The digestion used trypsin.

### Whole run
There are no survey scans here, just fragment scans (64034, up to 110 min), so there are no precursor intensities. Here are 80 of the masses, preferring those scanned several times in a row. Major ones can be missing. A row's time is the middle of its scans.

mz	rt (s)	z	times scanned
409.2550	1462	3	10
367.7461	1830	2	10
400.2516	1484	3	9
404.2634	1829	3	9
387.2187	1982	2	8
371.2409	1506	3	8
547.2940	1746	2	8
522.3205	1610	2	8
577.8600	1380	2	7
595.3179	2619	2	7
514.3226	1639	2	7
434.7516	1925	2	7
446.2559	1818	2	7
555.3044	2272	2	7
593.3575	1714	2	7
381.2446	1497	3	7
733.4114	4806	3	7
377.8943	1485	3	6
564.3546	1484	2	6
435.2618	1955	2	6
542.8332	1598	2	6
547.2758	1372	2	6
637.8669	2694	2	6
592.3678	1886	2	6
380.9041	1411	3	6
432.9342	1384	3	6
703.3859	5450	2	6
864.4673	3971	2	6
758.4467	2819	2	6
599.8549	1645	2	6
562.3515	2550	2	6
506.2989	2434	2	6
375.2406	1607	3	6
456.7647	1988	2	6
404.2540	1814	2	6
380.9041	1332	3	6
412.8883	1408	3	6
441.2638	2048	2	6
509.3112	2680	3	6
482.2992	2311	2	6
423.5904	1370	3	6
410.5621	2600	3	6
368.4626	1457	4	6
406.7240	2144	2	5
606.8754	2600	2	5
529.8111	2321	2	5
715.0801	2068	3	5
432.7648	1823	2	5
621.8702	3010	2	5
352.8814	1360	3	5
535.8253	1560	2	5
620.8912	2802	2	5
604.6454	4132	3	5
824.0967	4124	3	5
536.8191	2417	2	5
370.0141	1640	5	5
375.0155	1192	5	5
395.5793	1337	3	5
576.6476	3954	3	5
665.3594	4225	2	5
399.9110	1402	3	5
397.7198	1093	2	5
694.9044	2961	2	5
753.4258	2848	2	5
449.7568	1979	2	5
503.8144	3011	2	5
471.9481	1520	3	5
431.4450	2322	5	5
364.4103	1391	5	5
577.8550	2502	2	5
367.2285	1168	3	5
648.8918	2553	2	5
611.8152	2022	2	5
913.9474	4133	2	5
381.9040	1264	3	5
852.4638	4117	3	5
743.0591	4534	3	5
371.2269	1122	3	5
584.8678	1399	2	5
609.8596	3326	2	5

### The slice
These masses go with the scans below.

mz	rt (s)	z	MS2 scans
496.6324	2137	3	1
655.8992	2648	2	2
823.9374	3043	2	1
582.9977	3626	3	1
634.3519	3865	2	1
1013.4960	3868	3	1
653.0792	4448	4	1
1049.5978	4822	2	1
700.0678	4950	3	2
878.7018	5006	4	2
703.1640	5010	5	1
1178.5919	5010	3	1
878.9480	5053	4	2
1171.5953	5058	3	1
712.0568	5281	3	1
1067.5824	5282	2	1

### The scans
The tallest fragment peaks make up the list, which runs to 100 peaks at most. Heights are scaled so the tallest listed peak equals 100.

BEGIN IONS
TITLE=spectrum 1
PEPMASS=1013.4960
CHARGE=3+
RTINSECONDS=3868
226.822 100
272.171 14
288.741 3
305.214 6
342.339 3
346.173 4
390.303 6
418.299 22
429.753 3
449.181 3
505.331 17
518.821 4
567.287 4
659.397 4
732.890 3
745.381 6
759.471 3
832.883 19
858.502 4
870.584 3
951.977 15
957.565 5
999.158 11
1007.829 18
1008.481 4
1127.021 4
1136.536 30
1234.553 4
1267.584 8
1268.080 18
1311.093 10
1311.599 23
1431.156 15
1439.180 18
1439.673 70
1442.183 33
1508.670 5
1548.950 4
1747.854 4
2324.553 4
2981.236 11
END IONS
Candidate: [TMTpro]-ISPGQAVNTSDRQEDYTFSAGFTSR, fairly confident
Matched peaks: y10 (1136.536), y24²⁺ M+1 (1311.599), b1 (418.299), y14²⁺ (832.883), y23²⁺ M+1 (1268.080), parent-NH3³⁺ (1007.829), b2 (505.331), b15²⁺ (951.977), y24²⁺ (1311.093), y23²⁺ (1267.584), a1 (390.303), whole tag (305.214), y13 (1508.670), b7 (957.565), b6 (858.502), y5 (567.287), b4 (659.397), y11-NH3 (1234.553), y3-NH3 (346.173)

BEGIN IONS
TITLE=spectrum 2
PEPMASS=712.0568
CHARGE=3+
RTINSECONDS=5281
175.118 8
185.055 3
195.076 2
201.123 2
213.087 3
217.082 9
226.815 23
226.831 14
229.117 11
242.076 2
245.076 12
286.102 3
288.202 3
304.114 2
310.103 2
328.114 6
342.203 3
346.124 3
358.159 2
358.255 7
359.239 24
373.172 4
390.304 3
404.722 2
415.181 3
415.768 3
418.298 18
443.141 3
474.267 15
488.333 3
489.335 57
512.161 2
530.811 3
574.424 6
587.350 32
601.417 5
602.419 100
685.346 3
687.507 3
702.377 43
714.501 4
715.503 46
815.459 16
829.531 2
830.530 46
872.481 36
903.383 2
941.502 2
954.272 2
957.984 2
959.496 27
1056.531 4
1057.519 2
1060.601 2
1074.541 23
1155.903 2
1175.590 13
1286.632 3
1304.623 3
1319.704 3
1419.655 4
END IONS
Candidate: [TMTpro]-LALLDETDSGLDIDALR, confident
Matched peaks: b3 (602.419), b2 (489.335), b4 (715.503), b5 (830.530), y6 (702.377), y8 (872.481), y5 (587.350), y3 (359.239), y10 (1074.541), b1 (418.298), y7 (815.459), y4 (474.267), y11 (1175.590), DE internal (245.076), LD internal (229.117), TD internal (217.082), y1 (175.118), DET-H2O internal (328.114), a3 (574.424), y10-H2O (1056.531), y13 (1419.655), DSGL internal (373.172), b10 (1319.704), y2 (288.202), LLD internal (342.203), a1 (390.304), y12 (1304.623), a4 (687.507), DET internal (346.124), DIDA internal (415.181), y12-H2O (1286.632), y6-NH3 (685.346), TDS-H2O internal (286.102), y10-NH3 (1057.519), LDE internal (358.159), TDS internal (304.114), LD-CO internal (201.123), y9-H2O (941.502)

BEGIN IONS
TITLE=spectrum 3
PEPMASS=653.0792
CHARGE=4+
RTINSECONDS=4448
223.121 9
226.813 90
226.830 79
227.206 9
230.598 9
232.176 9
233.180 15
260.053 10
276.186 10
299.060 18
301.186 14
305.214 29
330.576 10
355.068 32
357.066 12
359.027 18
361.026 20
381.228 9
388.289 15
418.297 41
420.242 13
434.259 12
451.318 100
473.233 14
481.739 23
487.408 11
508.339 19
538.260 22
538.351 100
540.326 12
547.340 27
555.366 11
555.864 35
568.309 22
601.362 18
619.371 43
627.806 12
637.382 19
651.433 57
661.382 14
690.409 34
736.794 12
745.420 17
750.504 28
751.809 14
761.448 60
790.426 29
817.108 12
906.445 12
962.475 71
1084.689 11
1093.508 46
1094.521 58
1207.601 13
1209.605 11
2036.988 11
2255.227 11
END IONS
Candidate: unidentified

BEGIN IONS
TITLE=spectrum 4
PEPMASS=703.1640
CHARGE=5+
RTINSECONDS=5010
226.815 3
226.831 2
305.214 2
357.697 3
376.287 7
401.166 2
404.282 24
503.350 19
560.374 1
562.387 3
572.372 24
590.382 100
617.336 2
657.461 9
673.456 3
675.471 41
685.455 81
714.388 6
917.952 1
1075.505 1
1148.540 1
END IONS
Candidate: [TMTpro]-VVSLPSTDIFDAQDEEYRESVLPSNVAAR, fairly confident
Matched peaks: b3 (590.382), b4-H2O (685.455), b1 (404.282), b3-H2O (572.372), b2 (503.350), a1 (376.287), y7 (714.388), y7²⁺ (357.697), a3 (562.387), PSTD internal (401.166), whole tag (305.214), y6 (617.336), y20²⁺ (1148.540), y16²⁺ (917.952)

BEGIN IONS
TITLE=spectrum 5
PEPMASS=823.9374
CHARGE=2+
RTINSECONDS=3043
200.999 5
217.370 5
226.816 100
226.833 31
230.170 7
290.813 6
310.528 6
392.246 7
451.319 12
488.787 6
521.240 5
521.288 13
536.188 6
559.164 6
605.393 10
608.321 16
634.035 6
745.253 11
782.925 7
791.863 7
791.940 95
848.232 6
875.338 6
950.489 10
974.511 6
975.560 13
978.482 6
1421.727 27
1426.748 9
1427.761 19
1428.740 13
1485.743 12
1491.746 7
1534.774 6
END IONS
Candidate: [TMTpro]-SESPSWM[Oxidation]AK[TMTpro], fairly confident
Matched peaks: parent-CH4SO²⁺ (791.940), b3 (608.321), y6-CH4SO (975.560), b2 (521.288), y1 (451.319), y3-CH4SO (605.393), a6 (950.489), b1 (392.246), b6 (978.482)

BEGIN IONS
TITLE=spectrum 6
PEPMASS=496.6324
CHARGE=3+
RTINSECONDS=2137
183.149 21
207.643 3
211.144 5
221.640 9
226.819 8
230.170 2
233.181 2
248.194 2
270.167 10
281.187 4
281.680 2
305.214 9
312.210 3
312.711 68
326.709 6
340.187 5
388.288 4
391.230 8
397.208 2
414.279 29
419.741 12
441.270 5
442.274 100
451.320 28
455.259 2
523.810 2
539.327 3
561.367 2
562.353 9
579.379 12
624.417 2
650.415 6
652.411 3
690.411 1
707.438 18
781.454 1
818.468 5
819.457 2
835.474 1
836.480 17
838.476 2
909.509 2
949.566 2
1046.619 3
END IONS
Candidate: [TMTpro]-HPIEGAQK[TMTpro], confident
Matched peaks: b1 (442.274), a1 (414.279), y1 (451.320), PI-CO internal (183.149), y4 (707.438), y5 (836.480), b5²⁺ (419.741), y2 (579.379), b2²⁺ (270.167), b1²⁺ (221.640), y2-NH3 (562.353), whole tag (305.214), b4²⁺ (391.230), y3 (650.415), b3²⁺ (326.709), PI internal (211.144), y5-H2O (818.468), PIE internal (340.187), b3 (652.411), y7 (1046.619), b2 (539.327), y2-NH3²⁺ (281.680), y2-H2O (561.367), PIEG internal (397.208), b6²⁺ (455.259), y6 (949.566), b5 (838.476), y5-NH3 (819.457), a3 (624.417), b6 (909.509), y7²⁺ (523.810), y4-NH3 (690.411), b4 (781.454)

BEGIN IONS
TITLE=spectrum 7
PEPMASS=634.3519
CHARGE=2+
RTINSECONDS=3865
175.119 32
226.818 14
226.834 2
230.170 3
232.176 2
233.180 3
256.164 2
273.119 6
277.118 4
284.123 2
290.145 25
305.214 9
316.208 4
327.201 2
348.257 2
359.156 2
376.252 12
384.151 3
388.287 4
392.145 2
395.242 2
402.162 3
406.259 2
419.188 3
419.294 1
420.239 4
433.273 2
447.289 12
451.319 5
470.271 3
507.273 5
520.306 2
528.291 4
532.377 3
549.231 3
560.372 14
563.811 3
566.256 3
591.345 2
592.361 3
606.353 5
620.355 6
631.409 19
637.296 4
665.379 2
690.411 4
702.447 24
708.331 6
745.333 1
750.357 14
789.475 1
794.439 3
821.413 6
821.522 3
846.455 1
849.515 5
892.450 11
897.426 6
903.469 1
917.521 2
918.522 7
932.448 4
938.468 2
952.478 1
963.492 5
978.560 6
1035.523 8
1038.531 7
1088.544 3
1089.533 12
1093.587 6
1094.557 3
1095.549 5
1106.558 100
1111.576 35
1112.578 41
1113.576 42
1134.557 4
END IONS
Candidate: [TMTpro]-AALAAFEDR, confident
Matched peaks: y1 (175.119), y2 (290.145), b5 (702.447), b4 (631.409), b3 (560.372), b1 (376.252), b2 (447.289), y8 (892.450), whole tag (305.214), b7 (978.560), b8 (1093.587), y6 (708.331), y2-NH3 (273.119), y7 (821.413), b6 (849.515), y5 (637.296), y3 (419.188), y4-NH3 (549.231), y3-NH3 (402.162), a6 (821.522), a3 (532.377), y4 (566.256), a1 (348.257), ALAA internal (327.201), ALA internal (256.164), FED internal (392.145), a2 (419.294)

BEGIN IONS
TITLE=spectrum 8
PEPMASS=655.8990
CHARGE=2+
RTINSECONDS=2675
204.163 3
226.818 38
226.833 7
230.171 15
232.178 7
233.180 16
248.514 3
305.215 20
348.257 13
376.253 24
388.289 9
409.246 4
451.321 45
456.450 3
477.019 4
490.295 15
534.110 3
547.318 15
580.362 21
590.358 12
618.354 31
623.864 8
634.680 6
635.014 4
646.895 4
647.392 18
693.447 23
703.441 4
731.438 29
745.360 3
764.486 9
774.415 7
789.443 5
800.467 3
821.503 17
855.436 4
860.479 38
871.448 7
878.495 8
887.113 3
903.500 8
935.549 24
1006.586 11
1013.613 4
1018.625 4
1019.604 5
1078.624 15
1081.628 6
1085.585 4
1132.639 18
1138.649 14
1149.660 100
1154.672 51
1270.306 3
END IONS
Candidate: [TMTpro]-ANGALEK[TMTpro], confident
Matched peaks: y1 (451.321), b6 (860.479), b4 (618.354), b5 (731.438), b1 (376.253), y6 (935.549), y3 (693.447), y2 (580.362), whole tag (305.215), parent-NH3²⁺ (647.392), y5 (821.503), b3 (547.318), b2 (490.295), a1 (348.257), a4 (590.358), y4 (764.486), a5 (703.441), parent-H2O²⁺ (646.895)

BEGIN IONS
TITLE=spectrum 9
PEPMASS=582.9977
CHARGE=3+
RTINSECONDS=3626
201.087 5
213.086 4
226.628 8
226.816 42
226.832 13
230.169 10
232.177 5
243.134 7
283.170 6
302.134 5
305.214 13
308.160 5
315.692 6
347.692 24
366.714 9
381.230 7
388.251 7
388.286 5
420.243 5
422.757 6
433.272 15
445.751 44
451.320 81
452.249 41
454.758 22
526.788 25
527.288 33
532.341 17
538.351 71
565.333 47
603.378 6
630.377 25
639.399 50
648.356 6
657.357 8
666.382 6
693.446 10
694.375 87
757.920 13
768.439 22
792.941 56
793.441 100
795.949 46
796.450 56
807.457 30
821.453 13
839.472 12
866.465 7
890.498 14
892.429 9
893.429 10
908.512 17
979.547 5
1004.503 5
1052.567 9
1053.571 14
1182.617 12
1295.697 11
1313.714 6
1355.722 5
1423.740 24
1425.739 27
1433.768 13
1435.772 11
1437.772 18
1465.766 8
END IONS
Candidate: [TMTpro]-M[Oxidation]LELTAETSK[TMTpro], confident
Matched peaks: b3 (694.375), y1 (451.320), y2 (538.351), y3 (639.399), b2 (565.333), b1 (452.249), b4 (807.457), b3-CH4SO (630.377), y4 (768.439), b5 (908.512), b5-H2O (890.498), whole tag (305.214), y5 (839.472), a3 (666.382), y5²⁺ (420.243), b6 (979.547), TAE internal (302.134)

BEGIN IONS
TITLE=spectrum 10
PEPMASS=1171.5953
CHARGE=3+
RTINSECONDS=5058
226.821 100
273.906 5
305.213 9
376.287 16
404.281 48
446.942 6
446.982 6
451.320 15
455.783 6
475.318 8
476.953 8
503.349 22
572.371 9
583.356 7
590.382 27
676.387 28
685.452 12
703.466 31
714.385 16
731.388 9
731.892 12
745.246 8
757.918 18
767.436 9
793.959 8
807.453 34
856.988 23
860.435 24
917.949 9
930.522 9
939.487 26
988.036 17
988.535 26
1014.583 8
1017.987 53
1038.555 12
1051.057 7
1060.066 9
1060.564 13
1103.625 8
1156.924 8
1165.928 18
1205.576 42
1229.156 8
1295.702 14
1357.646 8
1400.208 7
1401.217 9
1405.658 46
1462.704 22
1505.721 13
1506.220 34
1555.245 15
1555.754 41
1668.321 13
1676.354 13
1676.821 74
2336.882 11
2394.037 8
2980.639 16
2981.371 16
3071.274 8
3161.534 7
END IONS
Against scan 4, this peptide measures about 0.98 Da heavier. The peaks in common include scan 4's b1, b2, b3, y7 and y16²⁺.
Candidate: [TMTpro]-VVSLPSTDIFDAQ[Deamidated]DEEYRESVLPSNVAAR, fairly confident
Matched peaks: y18²⁺ (1017.987), b1 (404.281), y25²⁺ (1405.658), y21²⁺ (1205.576), y28²⁺ M+1 (1555.754), y27²⁺ M+1 (1506.220), b4 (703.466), b3 (590.382), y15²⁺ (860.435), b2 (503.349), parent-NH3³⁺ (1165.928), a1 (376.287), y7 (714.385), y28²⁺ (1555.245), y27²⁺ (1505.721), y13²⁺ M+1 (731.892), b4-H2O (685.452), b3-H2O (572.371), y16²⁺ (917.949), whole tag (305.213), y13²⁺ (731.388), b8 (1103.625), b22²⁺ (1400.208)

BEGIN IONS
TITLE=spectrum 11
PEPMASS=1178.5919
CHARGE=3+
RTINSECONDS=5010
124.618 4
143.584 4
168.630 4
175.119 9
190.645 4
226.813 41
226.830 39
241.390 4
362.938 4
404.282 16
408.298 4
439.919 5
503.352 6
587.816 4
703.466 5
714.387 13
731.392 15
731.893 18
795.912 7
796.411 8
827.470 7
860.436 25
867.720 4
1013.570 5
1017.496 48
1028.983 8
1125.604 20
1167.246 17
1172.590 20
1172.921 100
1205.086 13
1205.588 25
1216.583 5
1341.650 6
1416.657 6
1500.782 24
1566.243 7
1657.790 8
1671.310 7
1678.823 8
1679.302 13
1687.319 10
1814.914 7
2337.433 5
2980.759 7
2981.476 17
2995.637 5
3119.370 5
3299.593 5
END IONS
Candidate: [TMTpro]-VVSLPSTDIFDAQDEEYRESVLPSNVAAR, carrying a sodium ion in place of a proton (+21.982 Da) at an undetermined site, tentative
Matched peaks: parent-NH3³⁺ (1172.921), y18²⁺ (1017.496), y21²⁺ M+1 (1205.588), y15²⁺ (860.436), b11 (1500.782), parent-H2O³⁺ (1172.590), b8 (1125.604), y13²⁺ M+1 (731.893), b1 (404.282), y13²⁺ (731.392), y21²⁺ (1205.086), y7 (714.387), y1 (175.119), y14²⁺ M+1 (796.411), b14 (1814.914), y14²⁺ (795.912), y8 (827.470), b28-H2O²⁺ (1671.310), b2 (503.352), b4 (703.466), y10 (1013.570)

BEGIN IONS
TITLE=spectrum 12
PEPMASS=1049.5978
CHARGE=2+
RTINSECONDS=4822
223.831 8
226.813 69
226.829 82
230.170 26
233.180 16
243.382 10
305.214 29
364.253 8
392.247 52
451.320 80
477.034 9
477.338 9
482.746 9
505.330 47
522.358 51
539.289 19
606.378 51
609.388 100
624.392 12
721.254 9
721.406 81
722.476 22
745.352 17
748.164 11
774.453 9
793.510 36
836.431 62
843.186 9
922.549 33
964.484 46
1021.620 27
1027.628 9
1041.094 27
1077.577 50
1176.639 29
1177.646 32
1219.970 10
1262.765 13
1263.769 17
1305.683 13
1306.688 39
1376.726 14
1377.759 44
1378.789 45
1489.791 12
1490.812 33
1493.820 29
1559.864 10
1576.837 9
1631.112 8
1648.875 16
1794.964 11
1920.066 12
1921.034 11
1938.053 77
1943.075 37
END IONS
Candidate: [TMTpro]-SLTN[Deamidated]DQIVEALSAK[TMTpro], confident
Matched peaks: y3 (609.388), b4 (721.406), y1 (451.320), b5 (836.431), b1 (392.247), y2 (522.358), b3 (606.378), b7 (1077.577), b2 (505.330), b6 (964.484), y5 (793.510), y6 (922.549), b8 M+1 (1177.646), whole tag (305.214), b8 (1176.639), y7 (1021.620), parent-NH3²⁺ (1041.094), y4 (722.476), y9 M+1 (1263.769), b10 (1376.726), y9 (1262.765), b9 (1305.683), b11 (1489.791), b12 (1576.837), a2 (477.338), a1 (364.253)

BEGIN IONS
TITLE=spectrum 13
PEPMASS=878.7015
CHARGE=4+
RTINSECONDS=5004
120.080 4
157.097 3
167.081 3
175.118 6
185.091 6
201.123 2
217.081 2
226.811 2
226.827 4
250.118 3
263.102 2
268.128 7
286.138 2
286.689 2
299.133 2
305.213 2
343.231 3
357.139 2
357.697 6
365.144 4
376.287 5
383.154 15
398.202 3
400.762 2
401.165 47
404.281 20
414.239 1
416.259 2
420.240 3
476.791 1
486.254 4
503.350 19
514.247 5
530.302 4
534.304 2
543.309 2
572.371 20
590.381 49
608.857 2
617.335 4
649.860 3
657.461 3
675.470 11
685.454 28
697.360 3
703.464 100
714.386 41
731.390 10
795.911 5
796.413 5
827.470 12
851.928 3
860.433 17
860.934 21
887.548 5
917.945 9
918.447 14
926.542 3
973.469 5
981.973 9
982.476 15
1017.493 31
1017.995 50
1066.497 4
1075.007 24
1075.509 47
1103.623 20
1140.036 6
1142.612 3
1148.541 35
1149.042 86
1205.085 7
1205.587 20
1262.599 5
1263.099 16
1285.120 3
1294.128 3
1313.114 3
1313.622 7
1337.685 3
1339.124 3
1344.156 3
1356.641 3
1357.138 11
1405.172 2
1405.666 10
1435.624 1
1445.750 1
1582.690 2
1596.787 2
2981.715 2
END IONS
The same neutral mass as scan 4, in a different charge state and at about the same time. Shared peaks include scan 4's b1, b2, b3, y6, y7, y7²⁺, y16²⁺ and y20²⁺.
Candidate: [TMTpro]-VVSLPSTDIFDAQDEEYRESVLPSNVAAR, confident
Matched peaks: b4 (703.464), y20²⁺ M+1 (1149.042), y18²⁺ M+1 (1017.995), b3 (590.381), PSTD internal (401.165), y19²⁺ M+1 (1075.509), y7 (714.386), y20²⁺ (1148.541), y18²⁺ (1017.493), b4-H2O (685.454), y19²⁺ (1075.007), y15²⁺ M+1 (860.934), b1 (404.281), b3-H2O (572.371), b8 (1103.623), y21²⁺ M+1 (1205.587), b2 (503.350), y15²⁺ (860.433), y17²⁺ M+1 (982.476), y16²⁺ M+1 (918.447), y8 (827.470), a4 (675.470), y13²⁺ (731.390), y16²⁺ (917.945), y17²⁺ (981.973), y23²⁺ M+1 (1313.622), y21²⁺ (1205.085), PST-H2O internal (268.128), y1 (175.118), y7²⁺ (357.697), PS internal (185.091), y20-NH3²⁺ (1140.036), y14²⁺ M+1 (796.413), PSTDI internal (514.247), y17-NH3²⁺ (973.469), b6 (887.548), y22²⁺ (1262.599), y14²⁺ (795.911), a1 (376.287), y6 (617.335), y19-NH3²⁺ (1066.497), immonium F (120.080), y5 (530.302), y7-NH3 (697.360), PS-H2O internal (167.081), y24²⁺ (1356.641), b20-NH3²⁺ (1285.120), PS-CO internal (157.097), y11 (1142.612), y9 (926.542), PSNV internal (398.202), y23²⁺ (1313.114), y12²⁺ (649.860), FD internal (263.102), y25²⁺ (1405.172), whole tag (305.213), PSN internal (299.133), SL internal (201.123), TD internal (217.081), y4 (416.259), PST internal (286.138), y8²⁺ (414.239)

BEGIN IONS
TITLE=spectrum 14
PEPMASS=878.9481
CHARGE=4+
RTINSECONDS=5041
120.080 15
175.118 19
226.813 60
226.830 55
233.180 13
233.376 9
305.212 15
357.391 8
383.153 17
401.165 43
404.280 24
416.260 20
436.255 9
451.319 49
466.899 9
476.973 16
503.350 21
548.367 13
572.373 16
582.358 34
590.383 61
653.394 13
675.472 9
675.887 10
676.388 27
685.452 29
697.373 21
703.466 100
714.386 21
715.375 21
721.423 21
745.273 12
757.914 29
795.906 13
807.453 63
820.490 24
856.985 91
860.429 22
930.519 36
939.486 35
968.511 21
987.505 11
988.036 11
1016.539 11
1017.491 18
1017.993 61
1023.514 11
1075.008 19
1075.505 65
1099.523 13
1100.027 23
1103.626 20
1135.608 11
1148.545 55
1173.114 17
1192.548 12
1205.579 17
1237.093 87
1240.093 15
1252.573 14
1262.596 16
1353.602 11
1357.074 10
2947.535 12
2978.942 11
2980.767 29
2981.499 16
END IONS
Candidate: [TMTpro]-VVSLPSTDIFDAQ[Deamidated]DEEYRESVLPSNVAAR, tentative; or [TMTpro]-VVSLPSTDIFDAQDEEYRESVLPSNVAAR at M+1, doubtful
The 1 Da shift has two readings: isotope or deamidation.
Matched peaks under the best match: b4 (703.466), y19²⁺ (1075.505), y18²⁺ (1017.993), b3 (590.383), PSTD internal (401.165), b4-H2O (685.452), b1 (404.280), y15²⁺ (860.429), y7-NH3 (697.373), y7 (714.386), b2 (503.350), y4 (416.260), b8 (1103.626), y1 (175.118), y21²⁺ (1205.579), b3-H2O (572.373), immonium F (120.080), whole tag (305.212), y14²⁺ (795.906), a4 (675.472)

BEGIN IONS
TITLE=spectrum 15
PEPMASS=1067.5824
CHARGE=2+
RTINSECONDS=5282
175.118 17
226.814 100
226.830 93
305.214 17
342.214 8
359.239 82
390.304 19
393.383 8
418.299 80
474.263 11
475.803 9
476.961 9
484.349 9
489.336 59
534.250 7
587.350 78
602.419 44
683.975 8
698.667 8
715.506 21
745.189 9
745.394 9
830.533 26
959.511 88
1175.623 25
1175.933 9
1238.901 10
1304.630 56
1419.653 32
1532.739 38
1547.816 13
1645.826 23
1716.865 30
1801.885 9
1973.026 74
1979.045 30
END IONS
The same neutral mass as scan 2, at another charge and at about the same time. The peaks in common include scan 2's b4, b5, y1, y3, y4, y5, y12 and y13.
Candidate: [TMTpro]-LALLDETDSGLDIDALR, confident
Matched peaks: y9 (959.511), y3 (359.239), b1 (418.299), y5 (587.350), b2 (489.336), y12 (1304.630), b3 (602.419), y14 (1532.739), y13 (1419.653), y16 (1716.865), b5 (830.533), y15 (1645.826), b4 (715.506), a1 (390.304), whole tag (305.214), y1 (175.118), b12 (1547.816), y4 (474.263), y3-NH3 (342.214)

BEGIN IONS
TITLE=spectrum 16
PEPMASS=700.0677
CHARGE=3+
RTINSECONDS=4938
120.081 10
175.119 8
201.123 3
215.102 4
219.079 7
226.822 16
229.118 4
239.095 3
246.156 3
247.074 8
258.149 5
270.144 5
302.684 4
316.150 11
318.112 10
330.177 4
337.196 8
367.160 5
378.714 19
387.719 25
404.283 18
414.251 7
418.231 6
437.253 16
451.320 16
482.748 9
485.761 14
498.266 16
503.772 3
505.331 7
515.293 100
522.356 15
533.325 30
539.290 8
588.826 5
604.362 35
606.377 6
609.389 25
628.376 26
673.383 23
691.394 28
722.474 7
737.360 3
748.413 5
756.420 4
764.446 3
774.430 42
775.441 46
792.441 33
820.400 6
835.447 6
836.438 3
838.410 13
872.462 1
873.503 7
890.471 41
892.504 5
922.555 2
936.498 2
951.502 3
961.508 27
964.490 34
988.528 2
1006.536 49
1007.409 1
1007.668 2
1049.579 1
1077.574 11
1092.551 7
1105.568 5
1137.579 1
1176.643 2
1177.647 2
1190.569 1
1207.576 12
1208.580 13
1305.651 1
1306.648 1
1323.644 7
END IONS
Same neutral mass as scan 12, in a different charge state, but 2 min later. A modification may sit on another residue here, which would move the fragments between the two sites. Recurring here: scan 12's b6, b7, b8, y1, y2, y3, y4 and y6.
Candidate: [TMTpro]-SLTNDQ[Deamidated]IVEALSAK[TMTpro], fairly confident
Matched peaks: b6 (964.490), y3 (609.389), y1 (451.320), y2 (522.356), b7 (1077.574), y4 (722.474), b2 (505.331), b3 (606.377), b5 (835.447), y6 (922.555), b8 (1176.643), a6 (936.498), a7 (1049.579)

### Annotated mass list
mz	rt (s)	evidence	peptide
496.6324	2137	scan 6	[TMTpro]-HPIEGAQK[TMTpro]
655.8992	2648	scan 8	[TMTpro]-ANGALEK[TMTpro]
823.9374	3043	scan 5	[TMTpro]-SESPSWM[Oxidation]AK[TMTpro]
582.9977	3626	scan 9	[TMTpro]-M[Oxidation]LELTAETSK[TMTpro]
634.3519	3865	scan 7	[TMTpro]-AALAAFEDR
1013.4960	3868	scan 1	[TMTpro]-ISPGQAVNTSDRQEDYTFSAGFTSR
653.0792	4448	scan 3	unassigned
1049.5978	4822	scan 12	[TMTpro]-SLTN[Deamidated]DQIVEALSAK[TMTpro]
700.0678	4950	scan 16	[TMTpro]-SLTNDQ[Deamidated]IVEALSAK[TMTpro]
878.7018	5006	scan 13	[TMTpro]-VVSLPSTDIFDAQDEEYRESVLPSNVAAR
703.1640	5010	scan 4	[TMTpro]-VVSLPSTDIFDAQDEEYRESVLPSNVAAR
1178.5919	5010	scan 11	[TMTpro]-VVSLPSTDIFDAQDEEYRESVLPSNVAAR with a sodium ion in place of a proton (+21.982 Da) (unlocalised) (only a guess)
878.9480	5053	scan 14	[TMTpro]-VVSLPSTDIFDAQ[Deamidated]DEEYRESVLPSNVAAR (only a guess)
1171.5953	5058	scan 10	[TMTpro]-VVSLPSTDIFDAQ[Deamidated]DEEYRESVLPSNVAAR
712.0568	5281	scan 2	[TMTpro]-LALLDETDSGLDIDALR
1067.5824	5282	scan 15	[TMTpro]-LALLDETDSGLDIDALR